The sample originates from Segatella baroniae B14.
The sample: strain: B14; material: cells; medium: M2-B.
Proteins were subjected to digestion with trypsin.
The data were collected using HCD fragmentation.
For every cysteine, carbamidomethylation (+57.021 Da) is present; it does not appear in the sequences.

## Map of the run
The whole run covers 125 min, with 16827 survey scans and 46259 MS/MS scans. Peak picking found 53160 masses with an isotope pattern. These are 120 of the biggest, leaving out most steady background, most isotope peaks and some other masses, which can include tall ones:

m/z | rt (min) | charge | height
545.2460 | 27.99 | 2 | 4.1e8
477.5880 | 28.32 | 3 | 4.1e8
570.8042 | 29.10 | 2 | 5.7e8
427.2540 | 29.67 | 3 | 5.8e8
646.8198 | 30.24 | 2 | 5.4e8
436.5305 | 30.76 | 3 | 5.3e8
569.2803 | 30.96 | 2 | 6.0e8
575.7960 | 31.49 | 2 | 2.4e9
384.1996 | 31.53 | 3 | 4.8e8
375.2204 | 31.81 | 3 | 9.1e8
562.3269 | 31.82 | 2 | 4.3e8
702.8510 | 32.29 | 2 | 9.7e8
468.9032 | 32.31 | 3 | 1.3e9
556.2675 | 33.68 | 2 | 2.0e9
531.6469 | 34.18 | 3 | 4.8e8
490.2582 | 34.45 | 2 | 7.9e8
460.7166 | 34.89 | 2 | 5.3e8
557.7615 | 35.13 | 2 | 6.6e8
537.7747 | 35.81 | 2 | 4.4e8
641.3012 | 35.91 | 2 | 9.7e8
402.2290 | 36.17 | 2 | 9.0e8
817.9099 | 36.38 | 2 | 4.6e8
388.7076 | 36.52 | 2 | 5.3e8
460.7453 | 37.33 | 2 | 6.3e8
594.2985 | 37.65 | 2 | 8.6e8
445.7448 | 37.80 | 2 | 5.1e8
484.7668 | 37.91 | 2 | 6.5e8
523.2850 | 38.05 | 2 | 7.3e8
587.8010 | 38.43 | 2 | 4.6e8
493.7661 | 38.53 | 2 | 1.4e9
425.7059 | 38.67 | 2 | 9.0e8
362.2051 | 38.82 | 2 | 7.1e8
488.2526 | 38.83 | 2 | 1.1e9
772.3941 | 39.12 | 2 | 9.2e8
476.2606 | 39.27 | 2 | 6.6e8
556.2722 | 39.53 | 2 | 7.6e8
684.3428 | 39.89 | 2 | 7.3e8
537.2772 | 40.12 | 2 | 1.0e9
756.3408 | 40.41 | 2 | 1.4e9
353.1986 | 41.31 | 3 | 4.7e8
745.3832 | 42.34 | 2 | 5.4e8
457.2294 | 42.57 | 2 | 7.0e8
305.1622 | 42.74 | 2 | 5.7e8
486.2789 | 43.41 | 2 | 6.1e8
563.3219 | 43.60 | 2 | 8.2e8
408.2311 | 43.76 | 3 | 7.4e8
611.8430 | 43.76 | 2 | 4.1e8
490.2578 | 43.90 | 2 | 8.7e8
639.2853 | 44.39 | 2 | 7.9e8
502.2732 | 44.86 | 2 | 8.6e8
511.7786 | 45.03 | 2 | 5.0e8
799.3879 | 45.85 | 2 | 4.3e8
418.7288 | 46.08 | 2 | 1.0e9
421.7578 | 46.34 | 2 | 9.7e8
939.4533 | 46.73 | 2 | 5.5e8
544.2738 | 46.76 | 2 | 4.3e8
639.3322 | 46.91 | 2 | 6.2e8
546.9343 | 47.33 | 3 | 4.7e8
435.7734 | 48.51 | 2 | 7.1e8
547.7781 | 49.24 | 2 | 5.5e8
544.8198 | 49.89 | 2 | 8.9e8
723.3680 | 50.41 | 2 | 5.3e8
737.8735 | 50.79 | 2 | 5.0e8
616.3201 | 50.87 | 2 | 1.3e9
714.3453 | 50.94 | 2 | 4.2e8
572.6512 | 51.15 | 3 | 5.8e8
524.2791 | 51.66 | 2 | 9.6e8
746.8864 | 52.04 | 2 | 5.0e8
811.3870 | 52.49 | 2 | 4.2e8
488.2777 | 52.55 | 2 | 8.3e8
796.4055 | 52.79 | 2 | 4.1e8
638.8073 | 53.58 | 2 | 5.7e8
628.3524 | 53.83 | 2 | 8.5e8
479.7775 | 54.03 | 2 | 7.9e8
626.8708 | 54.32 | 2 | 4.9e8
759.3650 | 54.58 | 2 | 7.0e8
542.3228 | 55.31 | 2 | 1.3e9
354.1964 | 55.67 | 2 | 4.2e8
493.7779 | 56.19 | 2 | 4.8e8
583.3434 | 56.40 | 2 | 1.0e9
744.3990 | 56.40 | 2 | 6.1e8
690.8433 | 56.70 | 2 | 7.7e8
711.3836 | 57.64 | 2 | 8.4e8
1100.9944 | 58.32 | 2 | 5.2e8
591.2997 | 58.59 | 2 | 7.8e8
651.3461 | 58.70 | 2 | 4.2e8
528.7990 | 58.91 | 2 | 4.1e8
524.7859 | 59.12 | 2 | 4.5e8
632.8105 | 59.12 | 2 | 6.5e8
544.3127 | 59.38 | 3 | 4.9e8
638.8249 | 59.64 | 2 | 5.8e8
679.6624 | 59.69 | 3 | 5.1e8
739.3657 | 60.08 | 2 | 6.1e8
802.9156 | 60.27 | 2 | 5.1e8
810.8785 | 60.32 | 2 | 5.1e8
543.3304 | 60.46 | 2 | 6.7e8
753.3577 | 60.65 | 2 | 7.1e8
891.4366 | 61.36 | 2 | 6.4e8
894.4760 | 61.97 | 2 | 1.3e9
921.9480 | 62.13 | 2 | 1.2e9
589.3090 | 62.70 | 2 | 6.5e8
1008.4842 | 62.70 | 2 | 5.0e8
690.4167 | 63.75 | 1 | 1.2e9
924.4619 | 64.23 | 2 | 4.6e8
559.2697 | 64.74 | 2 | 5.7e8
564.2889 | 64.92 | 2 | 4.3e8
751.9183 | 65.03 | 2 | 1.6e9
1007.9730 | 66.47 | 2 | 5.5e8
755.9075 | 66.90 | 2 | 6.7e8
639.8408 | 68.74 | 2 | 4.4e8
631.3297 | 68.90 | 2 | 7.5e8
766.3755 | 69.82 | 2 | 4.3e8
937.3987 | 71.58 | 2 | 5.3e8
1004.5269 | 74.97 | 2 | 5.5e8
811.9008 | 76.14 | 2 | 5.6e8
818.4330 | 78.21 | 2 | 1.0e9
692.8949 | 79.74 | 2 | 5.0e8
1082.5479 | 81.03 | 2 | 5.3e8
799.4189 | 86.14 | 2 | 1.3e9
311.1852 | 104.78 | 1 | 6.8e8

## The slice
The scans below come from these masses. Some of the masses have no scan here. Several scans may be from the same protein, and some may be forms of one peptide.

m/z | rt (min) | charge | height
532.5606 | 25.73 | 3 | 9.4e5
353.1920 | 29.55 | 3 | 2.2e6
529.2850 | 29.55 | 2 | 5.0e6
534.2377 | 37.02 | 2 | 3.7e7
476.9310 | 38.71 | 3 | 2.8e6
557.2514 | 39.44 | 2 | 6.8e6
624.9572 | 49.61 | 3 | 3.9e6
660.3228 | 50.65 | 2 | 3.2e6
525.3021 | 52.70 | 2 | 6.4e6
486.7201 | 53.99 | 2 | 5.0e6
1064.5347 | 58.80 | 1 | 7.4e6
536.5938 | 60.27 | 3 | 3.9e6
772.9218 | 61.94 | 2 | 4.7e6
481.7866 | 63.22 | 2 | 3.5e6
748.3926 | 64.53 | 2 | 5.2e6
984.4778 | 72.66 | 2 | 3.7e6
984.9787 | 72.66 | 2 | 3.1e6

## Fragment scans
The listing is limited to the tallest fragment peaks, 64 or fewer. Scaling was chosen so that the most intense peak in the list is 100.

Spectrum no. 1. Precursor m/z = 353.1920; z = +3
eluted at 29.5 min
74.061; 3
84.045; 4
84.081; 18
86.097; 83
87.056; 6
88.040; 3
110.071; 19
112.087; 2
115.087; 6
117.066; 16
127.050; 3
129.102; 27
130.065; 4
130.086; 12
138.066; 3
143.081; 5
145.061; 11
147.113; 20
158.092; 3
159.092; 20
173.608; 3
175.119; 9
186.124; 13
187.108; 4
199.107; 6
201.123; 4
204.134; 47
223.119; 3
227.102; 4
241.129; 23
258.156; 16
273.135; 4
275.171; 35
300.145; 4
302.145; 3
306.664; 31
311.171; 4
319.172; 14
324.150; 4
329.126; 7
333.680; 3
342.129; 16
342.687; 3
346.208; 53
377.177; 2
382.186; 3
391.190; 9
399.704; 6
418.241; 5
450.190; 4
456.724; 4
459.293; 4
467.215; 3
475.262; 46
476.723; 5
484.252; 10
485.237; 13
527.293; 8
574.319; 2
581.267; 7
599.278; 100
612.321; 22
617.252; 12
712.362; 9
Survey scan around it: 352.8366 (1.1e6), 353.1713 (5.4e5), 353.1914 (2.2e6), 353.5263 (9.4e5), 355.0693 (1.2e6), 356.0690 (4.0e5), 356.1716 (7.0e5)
Marked peaks: 599.278 [b5] | 86.097 [immonium L/I] | 346.208 [y4] | 204.134 [y2] | 275.171 [y3] | 129.102 [y1-H2O] | 241.129 [b2-NH3] | 147.113 [y1] | 84.081 [immonium K-NH3] | 342.129 [int. PED] | 258.156 [b2] | 186.124 [y2-H2O] | 130.086 [y1-NH3] | 484.252 [b4] | 712.362 [b6] | 581.267 [b5-H2O] | 115.087 [int. AA-CO] | 199.107 [int. PE-CO] | 143.081 [int. AA] | 459.293 [y5] | 84.045 [immonium E-H2O] | 187.108 [y2-NH3] | 300.145 [b5++] | 227.102 [int. PE] | 74.061 [y1++] | 88.040 [immonium D] | 173.608 [y4++] | 112.087 [immonium R-NH3] | 574.319 [y6]
Best candidate: TRPEDIAAGK (confidence 0.99)
From: Uncharacterized protein (PBR_2085, D8DY49, Segatella baroniae)
Probable second peptide in the scan: SGNWHGVSGR/3 at m/z 352.84, with 145.061 [b2] | 175.119 [y1] | 319.172 [y3] | 418.241 [y4] | 475.262 [y5] | 612.321 [y6]

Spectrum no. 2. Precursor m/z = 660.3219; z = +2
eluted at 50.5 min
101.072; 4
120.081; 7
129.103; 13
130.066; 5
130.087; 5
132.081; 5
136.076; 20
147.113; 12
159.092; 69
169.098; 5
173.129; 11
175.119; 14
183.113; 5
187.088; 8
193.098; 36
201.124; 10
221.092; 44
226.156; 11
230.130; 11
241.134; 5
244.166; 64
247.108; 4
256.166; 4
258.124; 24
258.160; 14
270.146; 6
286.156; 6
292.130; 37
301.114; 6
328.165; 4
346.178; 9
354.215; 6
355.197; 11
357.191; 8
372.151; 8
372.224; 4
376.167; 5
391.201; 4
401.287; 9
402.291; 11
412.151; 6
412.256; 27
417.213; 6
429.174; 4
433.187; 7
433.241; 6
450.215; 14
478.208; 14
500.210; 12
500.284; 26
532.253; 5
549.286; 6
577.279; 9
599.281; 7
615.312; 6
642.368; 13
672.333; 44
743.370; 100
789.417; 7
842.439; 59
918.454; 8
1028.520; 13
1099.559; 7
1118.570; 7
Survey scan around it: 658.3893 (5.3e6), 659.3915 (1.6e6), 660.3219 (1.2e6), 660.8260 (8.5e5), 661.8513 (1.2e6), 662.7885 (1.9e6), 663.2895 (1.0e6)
Marked peaks: 743.370 [y8] | 159.092 [immonium W] | 244.166 [y2] | 842.439 [y9] | 221.092 [b2] | 672.333 [y7] | 292.130 [b3] | 193.098 [a2] | 500.284 [y5] | 258.124 [int. AW] | 136.076 [immonium Y] | 478.208 [b4] | 450.215 [a4] | 258.160 [int. WV-CO] | 129.103 [y1-H2O] | 1028.520 [y10] | 147.113 [y1] | 230.130 [int. AW-CO] | 355.197 [y3-NH3] | 226.156 [y2-H2O] | 577.279 [b5] | 357.191 [int. AWV] | 372.151 [int. DGAQ] | 1099.559 [y11] | 286.156 [int. WV] | 301.114 [int. AGDG] | 354.215 [y3-H2O] | 615.312 [y6] | 549.286 [a5] | 130.087 [y1-NH3] | 372.224 [y3] | 101.072 [immonium Q]
Best candidate: GYAWVAGDGAQPK (confidence 0.99)
From: Uncharacterized protein (PBR_2085, D8DY49, Segatella baroniae)
Probable second peptide in the scan: VTSLEDQLAQSK/2 at m/z 659.85, with 201.124 [b2] | 433.241 [y4] | 789.417 [y7] | 918.454 [y8] | 1118.570 [y10]

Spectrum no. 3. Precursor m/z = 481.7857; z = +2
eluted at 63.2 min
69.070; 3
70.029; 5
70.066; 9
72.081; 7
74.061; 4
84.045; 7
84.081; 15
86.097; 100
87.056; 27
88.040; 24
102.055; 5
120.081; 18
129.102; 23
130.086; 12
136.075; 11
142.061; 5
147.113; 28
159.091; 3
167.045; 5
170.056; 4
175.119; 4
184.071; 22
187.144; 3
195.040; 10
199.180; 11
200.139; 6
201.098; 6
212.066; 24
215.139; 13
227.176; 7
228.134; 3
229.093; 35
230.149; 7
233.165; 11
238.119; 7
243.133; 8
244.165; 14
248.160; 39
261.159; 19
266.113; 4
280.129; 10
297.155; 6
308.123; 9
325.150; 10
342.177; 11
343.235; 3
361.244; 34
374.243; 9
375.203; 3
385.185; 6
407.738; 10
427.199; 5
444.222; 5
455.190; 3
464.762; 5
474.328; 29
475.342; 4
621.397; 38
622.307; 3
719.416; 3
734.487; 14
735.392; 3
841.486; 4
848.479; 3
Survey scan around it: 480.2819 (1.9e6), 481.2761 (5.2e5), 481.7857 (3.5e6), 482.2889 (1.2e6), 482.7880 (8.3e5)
Marked peaks: 86.097 [immonium L/I] | 248.160 [y2] | 621.397 [y5] | 229.093 [b2] | 361.244 [y3] | 474.328 [y4] | 147.113 [y1] | 87.056 [a1] | 212.066 [b2-NH3] | 129.102 [y1-H2O] | 261.159 [int. LF] | 120.081 [immonium F] | 84.081 [immonium K-NH3] | 734.487 [y6] | 215.139 [int. LT] | 130.086 [y1-NH3] | 342.177 [b3] | 233.165 [int. LF-CO] | 199.180 [int. IL-CO] | 325.150 [b3-NH3] | 374.243 [int. LFI] | 227.176 [int. IL] | 230.149 [y2-H2O] | 200.139 [int. NL-CO] | 201.098 [a2] | 74.061 [immonium T] | 187.144 [int. LT-CO] | 343.235 [y3-H2O] | 375.203 [int. NLF] | 228.134 [int. NL]
Best candidate: NNLFILTK (confidence 0.99)
From: Uncharacterized protein (PBR_2085, D8DY49, Segatella baroniae)

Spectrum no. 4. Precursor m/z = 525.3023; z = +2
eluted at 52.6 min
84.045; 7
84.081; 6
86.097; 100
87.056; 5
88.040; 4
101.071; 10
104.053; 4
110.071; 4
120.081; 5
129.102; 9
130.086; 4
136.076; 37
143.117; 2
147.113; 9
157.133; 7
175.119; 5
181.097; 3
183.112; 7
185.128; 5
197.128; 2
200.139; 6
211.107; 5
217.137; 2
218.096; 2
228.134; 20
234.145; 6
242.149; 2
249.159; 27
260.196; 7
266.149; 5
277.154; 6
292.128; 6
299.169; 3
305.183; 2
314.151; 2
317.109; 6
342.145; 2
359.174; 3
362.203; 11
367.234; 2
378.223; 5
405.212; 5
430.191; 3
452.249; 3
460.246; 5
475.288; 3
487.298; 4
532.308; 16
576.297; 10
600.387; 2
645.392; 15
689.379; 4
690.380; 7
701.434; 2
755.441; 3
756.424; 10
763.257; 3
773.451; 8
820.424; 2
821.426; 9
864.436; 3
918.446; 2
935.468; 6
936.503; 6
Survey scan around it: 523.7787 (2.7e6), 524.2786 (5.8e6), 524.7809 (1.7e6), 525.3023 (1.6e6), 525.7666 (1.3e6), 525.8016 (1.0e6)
Marked peaks: 86.097 [immonium L/I] | 136.076 [immonium Y] | 249.159 [a2] | 532.308 [y6] | 645.392 [y7] | 362.203 [y4] | 756.424 [y8-NH3] | 101.071 [immonium Q] | 129.102 [y1-H2O] | 147.113 [y1] | 773.451 [y8] | 84.045 [immonium Q-NH3] | 277.154 [b2] | 84.081 [immonium K-NH3] | 292.128 [int. YQ] | 234.145 [y2] | 405.212 [b3] | 378.223 [y8-H2O++] | 460.246 [y9-NH3++] | 130.086 [y1-NH3] | 755.441 [y8-H2O] | 475.288 [y5] | 299.169 [int. QLG] | 242.149 [int. QL] | 305.183 [y3]
Best candidate: IYQLGIGASK (confidence 0.99)
From: Uncharacterized protein (PBR_2085, D8DY49, Segatella baroniae)
Probable second peptide in the scan: INMISNDLK/2 at m/z 524.28, with 228.134 [b2] | 260.196 [y2] | 359.174 [b3] | 576.297 [y5] | 689.379 [y6] | 820.424 [y7]

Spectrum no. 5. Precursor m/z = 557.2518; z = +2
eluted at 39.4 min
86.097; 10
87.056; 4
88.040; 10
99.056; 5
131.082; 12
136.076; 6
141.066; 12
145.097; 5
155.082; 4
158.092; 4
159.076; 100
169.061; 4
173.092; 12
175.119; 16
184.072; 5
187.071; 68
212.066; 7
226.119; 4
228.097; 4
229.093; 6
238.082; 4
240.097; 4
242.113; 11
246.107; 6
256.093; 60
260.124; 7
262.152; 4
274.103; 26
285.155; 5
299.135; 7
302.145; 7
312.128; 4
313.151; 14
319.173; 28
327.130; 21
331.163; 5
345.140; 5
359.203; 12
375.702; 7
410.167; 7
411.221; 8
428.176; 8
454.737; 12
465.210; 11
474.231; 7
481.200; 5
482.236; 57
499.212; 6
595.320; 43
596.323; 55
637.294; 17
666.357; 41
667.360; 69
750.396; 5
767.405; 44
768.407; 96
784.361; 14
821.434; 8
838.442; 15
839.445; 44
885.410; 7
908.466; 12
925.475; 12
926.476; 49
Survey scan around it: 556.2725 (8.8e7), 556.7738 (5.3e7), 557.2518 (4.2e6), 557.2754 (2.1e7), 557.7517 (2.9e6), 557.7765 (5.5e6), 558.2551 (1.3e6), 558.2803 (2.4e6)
Marked peaks: 637.294 [y5] | 175.119 [y1] | 784.361 [y6] | 359.203 [y3] | 88.040 [immonium D] | 474.231 [y4] | 885.410 [y7] | 302.145 [a3] | 212.066 [b2-NH3] | 229.093 [b2] | 136.076 [immonium Y] | 158.092 [y1-NH3] | 312.128 [b3-H2O] | 87.056 [a1]
Best candidate: NNTFYDSPR (confidence 0.90)
From: Uncharacterized protein (PBR_2085, D8DY49, Segatella baroniae)
Probable second peptide in the scan: DASATAIYGSR/2 at m/z 556.27, with 187.071 [b2] | 262.152 [y2] | 274.103 [b3] | 319.173 [y3] | 345.140 [b4] | 482.236 [y4] | 595.320 [y5] | 666.357 [y6] | 767.405 [y7] | 838.442 [y8] | 925.475 [y9]

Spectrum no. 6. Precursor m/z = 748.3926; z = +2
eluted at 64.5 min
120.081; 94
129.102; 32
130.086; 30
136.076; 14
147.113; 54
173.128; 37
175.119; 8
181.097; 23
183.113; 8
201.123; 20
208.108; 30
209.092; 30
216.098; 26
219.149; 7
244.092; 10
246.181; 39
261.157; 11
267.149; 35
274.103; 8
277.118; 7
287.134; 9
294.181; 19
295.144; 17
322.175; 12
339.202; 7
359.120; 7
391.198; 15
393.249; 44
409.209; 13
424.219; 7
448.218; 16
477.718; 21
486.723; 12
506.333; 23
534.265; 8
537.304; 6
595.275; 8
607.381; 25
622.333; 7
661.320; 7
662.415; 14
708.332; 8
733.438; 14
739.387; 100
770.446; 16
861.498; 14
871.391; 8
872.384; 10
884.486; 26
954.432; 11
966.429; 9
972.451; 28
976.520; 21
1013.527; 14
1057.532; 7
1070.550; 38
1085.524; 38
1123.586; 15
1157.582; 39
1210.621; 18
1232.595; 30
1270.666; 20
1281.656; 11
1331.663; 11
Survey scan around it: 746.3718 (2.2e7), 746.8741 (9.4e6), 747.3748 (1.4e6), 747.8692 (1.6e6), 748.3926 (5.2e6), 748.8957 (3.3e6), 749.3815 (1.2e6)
Marked peaks: 739.387 [parent-H2O++] | 120.081 [immonium F] | 147.113 [y1] | 393.249 [y3] | 1157.582 [y10] | 246.181 [y2] | 1070.550 [y9] | 1085.524 [b10-H2O] | 173.128 [int. LS-CO] | 129.102 [y1-H2O] | 209.092 [b2-NH3] | 208.108 [b2-H2O] | 130.086 [y1-NH3] | 1232.595 [b11-H2O] | 884.486 [y7] | 607.381 [y5] | 506.333 [y4] | 201.123 [int. LS] | 1270.666 [y11] | 770.446 [y6] | 136.076 [immonium Y] | 1013.527 [y8] | 409.209 [b4-NH3] | 322.175 [b3-NH3] | 261.157 [int. LF] | 1331.663 [b12-H2O] | 244.092 [int. EN] | 872.384 [b8-NH3] | 183.113 [int. LS-H2O] | 708.332 [b7-H2O] | 871.391 [b8-H2O] | 595.275 [b6-NH3] | 274.103 [int. SGE] | 339.202 [b3]
Best candidate: QPLSGENYTLFVK (confidence 0.99)
From: Uncharacterized protein (PBR_2085, D8DY49, Segatella baroniae)
Probable second peptide in the scan: TNASFDQAGFVLAR/2 at m/z 748.88, with 175.119 [y1] | 216.098 [b2] | 287.134 [b3] | 733.438 [y7] | 861.498 [y8] | 976.520 [y9] | 1123.586 [y10] | 1210.621 [y11] | 1281.656 [y12]

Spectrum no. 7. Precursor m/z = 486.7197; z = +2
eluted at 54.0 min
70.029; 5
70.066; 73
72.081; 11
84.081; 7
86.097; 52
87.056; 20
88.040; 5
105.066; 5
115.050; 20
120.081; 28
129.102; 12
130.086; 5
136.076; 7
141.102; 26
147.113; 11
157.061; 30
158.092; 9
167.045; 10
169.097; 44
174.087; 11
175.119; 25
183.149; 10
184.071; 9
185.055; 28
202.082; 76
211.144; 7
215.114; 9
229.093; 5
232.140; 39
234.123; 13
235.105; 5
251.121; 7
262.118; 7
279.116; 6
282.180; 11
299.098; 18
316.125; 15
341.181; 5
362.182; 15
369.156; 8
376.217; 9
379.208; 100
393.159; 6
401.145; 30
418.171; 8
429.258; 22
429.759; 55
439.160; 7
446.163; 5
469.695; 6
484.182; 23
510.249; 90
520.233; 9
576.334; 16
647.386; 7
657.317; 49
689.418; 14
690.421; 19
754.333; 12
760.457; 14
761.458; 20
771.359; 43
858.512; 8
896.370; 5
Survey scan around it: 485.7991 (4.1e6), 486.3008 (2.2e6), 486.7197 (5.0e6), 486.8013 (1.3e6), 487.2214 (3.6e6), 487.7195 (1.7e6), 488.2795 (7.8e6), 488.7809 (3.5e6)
Marked peaks: 379.208 [y3] | 510.249 [y4] | 202.082 [b2] | 657.317 [y5] | 771.359 [y6] | 232.140 [y2] | 185.055 [b2-NH3] | 120.081 [immonium F] | 175.119 [y1] | 87.056 [immonium N] | 299.098 [b3-NH3] | 316.125 [b3] | 362.182 [y3-NH3] | 234.123 [int. NF-CO] | 754.333 [y6-NH3] | 174.087 [a2] | 184.071 [b2-H2O] | 158.092 [y1-NH3] | 215.114 [y2-NH3] | 262.118 [int. NF] | 251.121 [int. FM-CO] | 279.116 [int. FM] | 393.159 [int. NFM] | 229.093 [int. NN] | 446.163 [b4-NH3]
Best candidate: SNNFMFGR (confidence 0.99)
From: Uncharacterized protein (PBR_2085, D8DY49, Segatella baroniae)
Probable second peptide in the scan: IPAISISAAK/2 at m/z 485.80, with 147.113 [y1] | 211.144 [b2] | 282.180 [b3] | 376.217 [y4] | 576.334 [y6] | 689.418 [y7] | 760.457 [y8]

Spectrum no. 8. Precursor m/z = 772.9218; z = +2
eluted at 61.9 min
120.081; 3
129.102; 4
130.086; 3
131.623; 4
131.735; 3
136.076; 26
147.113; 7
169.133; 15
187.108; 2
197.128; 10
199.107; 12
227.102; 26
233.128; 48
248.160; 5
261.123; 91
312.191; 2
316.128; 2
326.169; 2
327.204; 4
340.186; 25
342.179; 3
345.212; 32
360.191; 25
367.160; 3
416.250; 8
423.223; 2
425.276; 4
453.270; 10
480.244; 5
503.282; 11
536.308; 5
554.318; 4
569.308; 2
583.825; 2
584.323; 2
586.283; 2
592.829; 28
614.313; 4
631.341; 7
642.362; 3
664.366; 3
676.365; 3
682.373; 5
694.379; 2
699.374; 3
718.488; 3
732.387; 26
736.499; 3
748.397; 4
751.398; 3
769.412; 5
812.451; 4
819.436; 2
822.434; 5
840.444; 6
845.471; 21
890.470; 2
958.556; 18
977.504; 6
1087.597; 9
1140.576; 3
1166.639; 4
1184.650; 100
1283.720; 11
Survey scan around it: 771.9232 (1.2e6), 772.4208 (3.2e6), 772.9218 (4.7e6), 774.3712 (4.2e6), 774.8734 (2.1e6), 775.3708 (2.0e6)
Marked peaks: 1184.650 [y11] | 261.123 [b2] | 233.128 [a2] | 345.212 [y3] | 592.829 [y11++] | 227.102 [int. PE] | 732.387 [y7] | 136.076 [immonium Y] | 340.186 [int. PEI] | 360.191 [b3] | 845.471 [y8] | 958.556 [y9] | 169.133 [int. PV-CO] | 199.107 [int. PT] | 1283.720 [y12] | 503.282 [y5] | 197.128 [int. PV] | 453.270 [int. PEII] | 1087.597 [y10] | 416.250 [y4] | 631.341 [y6] | 147.113 [y1] | 682.373 [y13-NH3++] | 536.308 [int. PVPEI] | 248.160 [y2] | 129.102 [y1-H2O] | 1166.639 [y11-H2O] | 614.313 [y6-NH3] | 812.451 [b7] | 554.318 [int. PEIIT] | 327.204 [y3-H2O] | 130.086 [y1-NH3] | 699.374 [b6] | 342.179 [b3-H2O] | 642.362 [y12++] | 586.283 [b5] | 584.323 [y11-H2O++ 13C] | 423.223 [int. PVPE] | 326.169 [int. VPE] | 583.825 [y11-H2O++]
Best candidate: YPVPEIITQSAPTK via the M+1 peak (confidence 0.99)
From: Uncharacterized protein (PBR_2085, D8DY49, Segatella baroniae)

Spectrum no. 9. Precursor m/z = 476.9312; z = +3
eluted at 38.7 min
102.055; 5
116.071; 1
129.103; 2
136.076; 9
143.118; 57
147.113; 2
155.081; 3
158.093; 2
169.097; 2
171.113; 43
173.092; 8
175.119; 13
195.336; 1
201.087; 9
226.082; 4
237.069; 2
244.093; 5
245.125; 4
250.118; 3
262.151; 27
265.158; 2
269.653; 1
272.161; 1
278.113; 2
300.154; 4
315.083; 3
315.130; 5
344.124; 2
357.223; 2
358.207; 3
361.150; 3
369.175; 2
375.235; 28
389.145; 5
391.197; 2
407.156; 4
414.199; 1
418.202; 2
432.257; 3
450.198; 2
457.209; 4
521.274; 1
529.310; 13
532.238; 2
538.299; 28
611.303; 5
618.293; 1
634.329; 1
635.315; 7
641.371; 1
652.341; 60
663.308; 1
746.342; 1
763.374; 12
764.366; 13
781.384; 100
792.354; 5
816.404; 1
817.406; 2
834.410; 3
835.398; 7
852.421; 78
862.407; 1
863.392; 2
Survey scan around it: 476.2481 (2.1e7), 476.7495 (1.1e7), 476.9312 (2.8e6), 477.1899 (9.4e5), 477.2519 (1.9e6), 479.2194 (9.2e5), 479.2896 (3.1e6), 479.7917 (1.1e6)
Marked peaks: 375.235 [y3] | 262.151 [y2] | 175.119 [y1] | 529.310 [y5] | 102.055 [immonium E] | 245.125 [y2-NH3] | 358.207 [a3] | 432.257 [y4] | 369.175 [b3-NH3] | 265.158 [y5++] | 158.093 [y1-NH3] | 357.223 [y3-H2O]
Best candidate: QKEIVNSTPGLSR (confidence 0.80)
From: Uncharacterized protein (PBR_1796, D8DW85, Segatella baroniae), if the peptide is right
Probable second peptide in the scan: VAENYLSR/2 at m/z 476.25, with 171.113 [b2] | 300.154 [b3] | 414.199 [b4] | 538.299 [y4] | 652.341 [y5] | 781.384 [y6] | 852.421 [y7]

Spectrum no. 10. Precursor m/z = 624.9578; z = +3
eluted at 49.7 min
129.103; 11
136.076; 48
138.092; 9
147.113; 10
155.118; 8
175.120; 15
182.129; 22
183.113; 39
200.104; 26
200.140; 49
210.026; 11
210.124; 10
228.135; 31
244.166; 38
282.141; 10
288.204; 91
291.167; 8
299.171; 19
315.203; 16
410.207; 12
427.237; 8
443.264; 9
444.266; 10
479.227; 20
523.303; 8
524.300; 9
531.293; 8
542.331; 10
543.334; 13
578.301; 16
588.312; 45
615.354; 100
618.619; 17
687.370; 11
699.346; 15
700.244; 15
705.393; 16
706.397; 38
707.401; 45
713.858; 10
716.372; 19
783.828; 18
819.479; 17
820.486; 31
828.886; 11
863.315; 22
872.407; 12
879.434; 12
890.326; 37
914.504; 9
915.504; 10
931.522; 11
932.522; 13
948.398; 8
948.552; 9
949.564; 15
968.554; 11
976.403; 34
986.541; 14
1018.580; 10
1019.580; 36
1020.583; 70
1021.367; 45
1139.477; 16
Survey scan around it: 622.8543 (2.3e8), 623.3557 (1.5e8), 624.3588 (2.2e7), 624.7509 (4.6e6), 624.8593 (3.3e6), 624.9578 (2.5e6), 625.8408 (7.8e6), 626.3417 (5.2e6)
Marked peaks: 288.204 [y2] | 136.076 [immonium Y] | 588.312 [y6] | 976.403 [b8-NH3] | 863.315 [b7-NH3] | 716.372 [y7] | 783.828 [b14-H2O++] | 618.619 [parent-H2O+++] | 578.301 [y10++] | 1139.477 [b9-NH3] | 175.120 [y1] | 699.346 [y7-NH3] | 872.407 [y15++] | 879.434 [y8] | 828.886 [y14++] | 713.858 [y12++] | 531.293 [y5]
Best candidate: QSDDDRYLYQGGADIR via the M+1 peak (confidence 0.98)
From: Uncharacterized protein (PBR_2085, D8DY49, Segatella baroniae)

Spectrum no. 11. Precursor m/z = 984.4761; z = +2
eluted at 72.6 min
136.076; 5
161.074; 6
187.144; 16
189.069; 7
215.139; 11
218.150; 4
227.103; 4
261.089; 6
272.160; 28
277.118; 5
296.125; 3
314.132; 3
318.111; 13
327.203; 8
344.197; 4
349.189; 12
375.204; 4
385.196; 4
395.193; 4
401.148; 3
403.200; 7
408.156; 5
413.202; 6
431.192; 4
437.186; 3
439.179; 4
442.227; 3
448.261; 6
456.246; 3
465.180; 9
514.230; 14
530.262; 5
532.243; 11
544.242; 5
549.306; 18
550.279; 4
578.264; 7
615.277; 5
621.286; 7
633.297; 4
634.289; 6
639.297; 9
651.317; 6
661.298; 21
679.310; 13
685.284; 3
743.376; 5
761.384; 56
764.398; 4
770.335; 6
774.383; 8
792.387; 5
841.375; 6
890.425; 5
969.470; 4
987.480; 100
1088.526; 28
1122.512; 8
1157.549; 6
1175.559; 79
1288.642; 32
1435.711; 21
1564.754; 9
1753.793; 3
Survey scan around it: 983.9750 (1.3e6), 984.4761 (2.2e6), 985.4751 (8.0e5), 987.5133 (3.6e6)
Marked peaks: 987.480 [y9] | 1175.559 [y11] | 761.384 [y7] | 1288.642 [y12] | 272.160 [b3] | 1088.526 [y10] | 661.298 [b6-H2O] | 1435.711 [y13] | 549.306 [y5] | 187.144 [a2] | 514.230 [b5-H2O] | 679.310 [b6] | 318.111 [int. GME] | 349.189 [y3] | 532.243 [b5] | 215.139 [b2] | 1564.754 [y14] | 639.297 [int. PEPDTV] | 465.180 [int. GMEF] | 774.383 [b7-H2O] | 189.069 [int. GM] | 403.200 [b4] | 261.089 [int. ME] | 1157.549 [y11-H2O] | 448.261 [y4] | 413.202 [int. PDTV] | 161.074 [int. GM-CO] | 651.317 [a6] | 408.156 [int. MEF] | 792.387 [b7] | 544.242 [int. PDTVM] | 743.376 [y7-H2O] | 615.277 [int. PDTVMA] | 277.118 [int. EF] | 890.425 [y8] | 218.150 [y2] | 431.192 [int. LGME] | 969.470 [y9-H2O] | 439.179 [int. PEPD] | 227.103 [int. PE] | 764.398 [a7] | 375.204 [a4] | 314.132 [int. PDT] | 296.125 [int. PDT-H2O]
Best candidate: TLGMEFISTPEPDTVMAK via the M+1 peak (confidence 0.99)
From: Uncharacterized protein (PBR_1796, D8DW85, Segatella baroniae)

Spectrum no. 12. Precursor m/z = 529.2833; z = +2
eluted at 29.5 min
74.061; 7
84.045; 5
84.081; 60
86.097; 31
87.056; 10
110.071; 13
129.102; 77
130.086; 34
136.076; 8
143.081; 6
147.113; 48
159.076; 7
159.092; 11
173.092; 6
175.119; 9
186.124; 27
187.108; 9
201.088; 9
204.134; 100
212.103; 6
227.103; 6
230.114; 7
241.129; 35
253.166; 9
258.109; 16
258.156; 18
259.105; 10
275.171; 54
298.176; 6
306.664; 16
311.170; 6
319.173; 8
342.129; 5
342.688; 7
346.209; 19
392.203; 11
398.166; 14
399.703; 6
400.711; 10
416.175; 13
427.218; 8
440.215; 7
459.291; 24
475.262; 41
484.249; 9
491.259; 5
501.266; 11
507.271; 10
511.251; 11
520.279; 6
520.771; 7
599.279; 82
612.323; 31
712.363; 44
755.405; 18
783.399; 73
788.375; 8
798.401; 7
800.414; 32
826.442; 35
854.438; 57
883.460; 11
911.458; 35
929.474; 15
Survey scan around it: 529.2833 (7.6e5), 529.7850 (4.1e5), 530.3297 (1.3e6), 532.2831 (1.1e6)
The same neutral mass as scan 1, in a different charge state and at about the same time. Recurring here: that scan's b4, b5, b6, y1, y2, y3, y4 and y5.
Marked peaks: 204.134 [y2] | 599.279 [b5] | 129.102 [y1-H2O] | 783.399 [b7] | 84.081 [immonium K-NH3] | 854.438 [b8] | 275.171 [y3] | 147.113 [y1] | 712.363 [b6] | 911.458 [b9] | 241.129 [b2-NH3] | 826.442 [a8] | 130.086 [y1-NH3] | 800.414 [y8] | 86.097 [immonium L/I] | 186.124 [y2-H2O] | 459.291 [y5] | 346.209 [y4] | 755.405 [a7] | 258.156 [b2] | 883.460 [a9] | 392.203 [b7++] | 400.711 [y8++] | 484.249 [b4] | 187.108 [y2-NH3] | 520.771 [parent-NH3++] | 74.061 [a1] | 520.279 [parent-H2O++] | 227.103 [int. PE] | 143.081 [int. AA] | 84.045 [immonium E-H2O] | 342.129 [int. PED]
Best candidate: TRPEDIAAGK (confidence 0.99)
From: Uncharacterized protein (PBR_2085, D8DY49, Segatella baroniae)

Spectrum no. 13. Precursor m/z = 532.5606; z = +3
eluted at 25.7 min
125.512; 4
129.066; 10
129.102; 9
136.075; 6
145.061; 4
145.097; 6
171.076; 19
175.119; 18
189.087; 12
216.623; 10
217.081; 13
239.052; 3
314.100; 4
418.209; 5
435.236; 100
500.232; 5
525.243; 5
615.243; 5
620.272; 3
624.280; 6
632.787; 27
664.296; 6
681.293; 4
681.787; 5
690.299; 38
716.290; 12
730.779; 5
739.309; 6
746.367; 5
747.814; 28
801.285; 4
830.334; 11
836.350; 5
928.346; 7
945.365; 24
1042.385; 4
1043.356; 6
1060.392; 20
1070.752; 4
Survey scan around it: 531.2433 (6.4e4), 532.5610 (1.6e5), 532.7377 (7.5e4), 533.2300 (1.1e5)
Marked peaks: 435.236 [y3] | 690.299 [y12++] | 747.814 [y13++] | 632.787 [y11++] | 175.119 [y1] | 217.081 [b2] | 189.087 [a2] | 136.075 [immonium Y] | 664.296 [y5] | 739.309 [y13-NH3++] | 624.280 [y11-NH3++] | 418.209 [y3-NH3] | 525.243 [y9++] | 836.350 [y7] | 681.787 [y12-NH3++] | 681.293 [y12-H2O++] | 314.100 [b3-H2O]
Best candidate: TDDNTGRGDNDPYR (confidence 0.99)
From: Uncharacterized protein (PBR_2085, D8DY49, Segatella baroniae)

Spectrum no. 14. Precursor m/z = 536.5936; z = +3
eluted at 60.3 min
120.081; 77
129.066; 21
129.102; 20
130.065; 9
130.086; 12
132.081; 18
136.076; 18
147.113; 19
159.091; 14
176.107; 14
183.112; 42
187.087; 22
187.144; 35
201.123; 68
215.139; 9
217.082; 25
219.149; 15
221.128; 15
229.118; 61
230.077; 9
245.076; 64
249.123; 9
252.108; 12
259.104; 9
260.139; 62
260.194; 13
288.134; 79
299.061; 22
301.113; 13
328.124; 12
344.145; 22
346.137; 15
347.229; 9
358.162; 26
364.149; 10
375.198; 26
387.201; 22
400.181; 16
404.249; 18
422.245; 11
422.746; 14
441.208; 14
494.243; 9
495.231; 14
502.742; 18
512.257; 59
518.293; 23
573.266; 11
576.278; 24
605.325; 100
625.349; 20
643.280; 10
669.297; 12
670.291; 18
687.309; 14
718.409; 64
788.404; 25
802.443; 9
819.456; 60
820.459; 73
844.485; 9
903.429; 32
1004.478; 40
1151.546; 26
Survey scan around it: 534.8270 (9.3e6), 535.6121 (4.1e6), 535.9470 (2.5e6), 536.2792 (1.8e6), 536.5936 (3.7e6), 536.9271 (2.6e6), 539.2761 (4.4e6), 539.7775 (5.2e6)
Marked peaks: 120.081 [immonium F] | 201.123 [a2] | 229.118 [b2] | 512.257 [y4] | 1004.478 [y8] | 903.429 [y7] | 1151.546 [y9] | 375.198 [y3] | 358.162 [b3] | 788.404 [y6] | 576.278 [y9++] | 344.145 [int. DEV] | 129.102 [y1-H2O] | 147.113 [y1] | 136.076 [immonium Y] | 502.742 [y8++] | 346.137 [int. FTD-H2O] | 495.231 [y4-NH3] | 130.086 [y1-NH3] | 364.149 [int. FTD] | 494.243 [y4-H2O]
Best candidate: LDEVFTDYIHNNK (confidence 0.99)
From: Uncharacterized protein (PBR_2085, D8DY49, Segatella baroniae)
Probable second peptide in the scan: TWVADNVTLSNGSIK/3 at m/z 535.61, with 260.194 [y2] | 288.134 [b2] | 347.229 [y3] | 387.201 [b3] | 404.249 [y4] | 518.293 [y5] | 573.266 [b5] | 605.325 [y6] | 687.309 [b6] | 718.409 [y7] | 819.456 [y8]

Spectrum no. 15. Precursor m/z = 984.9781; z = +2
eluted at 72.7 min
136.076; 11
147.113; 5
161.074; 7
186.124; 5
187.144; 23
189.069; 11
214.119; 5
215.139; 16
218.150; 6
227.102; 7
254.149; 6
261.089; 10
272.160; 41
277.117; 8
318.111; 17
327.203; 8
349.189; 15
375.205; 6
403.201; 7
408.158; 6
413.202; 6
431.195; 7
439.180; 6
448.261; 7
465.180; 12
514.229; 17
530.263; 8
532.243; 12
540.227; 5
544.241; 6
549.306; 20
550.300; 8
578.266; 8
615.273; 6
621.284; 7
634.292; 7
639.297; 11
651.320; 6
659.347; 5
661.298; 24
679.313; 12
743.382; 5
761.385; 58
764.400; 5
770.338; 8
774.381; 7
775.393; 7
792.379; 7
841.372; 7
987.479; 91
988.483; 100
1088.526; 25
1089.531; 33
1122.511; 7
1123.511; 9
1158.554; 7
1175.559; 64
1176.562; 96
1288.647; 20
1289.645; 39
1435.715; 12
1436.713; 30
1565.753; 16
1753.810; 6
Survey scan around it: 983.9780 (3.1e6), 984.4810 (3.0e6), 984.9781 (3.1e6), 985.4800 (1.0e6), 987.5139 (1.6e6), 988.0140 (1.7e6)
Marked peaks: 988.483 [y9 13C] | 1176.562 [y11 13C] | 987.479 [y9] | 1175.559 [y11] | 761.385 [y7] | 272.160 [b3] | 1289.645 [y12 13C] | 1089.531 [y10 13C] | 1436.713 [y13 13C] | 1088.526 [y10] | 661.298 [b6-H2O] | 187.144 [a2] | 1288.647 [y12] | 549.306 [y5] | 514.229 [b5-H2O] | 318.111 [int. GME] | 215.139 [b2] | 349.189 [y3] | 679.313 [b6] | 532.243 [b5] | 465.180 [int. GMEF] | 1435.715 [y13] | 639.297 [int. PEPDTV] | 189.069 [int. GM] | 261.089 [int. ME] | 277.117 [int. EF] | 448.261 [y4] | 403.201 [b4] | 161.074 [int. GM-CO] | 227.102 [int. PE] | 774.381 [b7-H2O] | 431.195 [int. LGME] | 408.158 [int. MEF] | 254.149 [b3-H2O] | 413.202 [int. PDTV] | 544.241 [int. PDTVM] | 375.205 [a4] | 651.320 [a6] | 218.150 [y2] | 439.180 [int. PEPD] | 540.227 [int. PEPDT] | 147.113 [y1] | 743.382 [y7-H2O]
Best candidate: TLGMEFISTPEPDTVMAK via the M+2 peak (confidence 0.99)
From: Uncharacterized protein (PBR_1796, D8DW85, Segatella baroniae)

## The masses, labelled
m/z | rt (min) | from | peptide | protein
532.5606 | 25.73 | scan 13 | TDDNTGRGDNDPYR | Uncharacterized protein (D8DY49)
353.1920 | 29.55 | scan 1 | TRPEDIAAGK | Uncharacterized protein (D8DY49)
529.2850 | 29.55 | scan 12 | TRPEDIAAGK | Uncharacterized protein (D8DY49)
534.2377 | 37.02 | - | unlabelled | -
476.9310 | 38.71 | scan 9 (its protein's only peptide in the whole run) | QKEIVNSTPGLSR (uncertain) | Uncharacterized protein (D8DW85), if the peptide is right (rests on one peptide)
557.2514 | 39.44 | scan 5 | NNTFYDSPR | Uncharacterized protein (D8DY49)
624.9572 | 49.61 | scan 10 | QSDDDRYLYQGGADIR via the M+1 peak | Uncharacterized protein (D8DY49)
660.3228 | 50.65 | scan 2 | GYAWVAGDGAQPK | Uncharacterized protein (D8DY49)
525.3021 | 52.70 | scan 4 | IYQLGIGASK | Uncharacterized protein (D8DY49)
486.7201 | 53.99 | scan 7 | SNNFMFGR | Uncharacterized protein (D8DY49)
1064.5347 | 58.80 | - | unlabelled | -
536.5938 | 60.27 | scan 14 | LDEVFTDYIHNNK | Uncharacterized protein (D8DY49)
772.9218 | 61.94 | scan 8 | YPVPEIITQSAPTK via the M+1 peak | Uncharacterized protein (D8DY49)
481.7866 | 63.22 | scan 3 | NNLFILTK | Uncharacterized protein (D8DY49)
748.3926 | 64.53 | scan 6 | QPLSGENYTLFVK | Uncharacterized protein (D8DY49)
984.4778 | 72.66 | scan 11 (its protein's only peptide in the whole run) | TLGMEFISTPEPDTVMAK via the M+1 peak | Uncharacterized protein (D8DW85) (rests on one peptide)
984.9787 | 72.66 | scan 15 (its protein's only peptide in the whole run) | TLGMEFISTPEPDTVMAK via the M+2 peak | Uncharacterized protein (D8DW85) (rests on one peptide)

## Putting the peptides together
- Scans 1, 2, 3, 4, 5, 6, 7, 8, 10, 12, 13 and 14: 11 peptides of Uncharacterized protein (PBR_2085, D8DY49, Segatella baroniae). These scans cover residues 40-53, 166-179, 325-337, 368-377, 396-416, 506-518, 529-537, 593-616 and 723-732 of its 738 residues.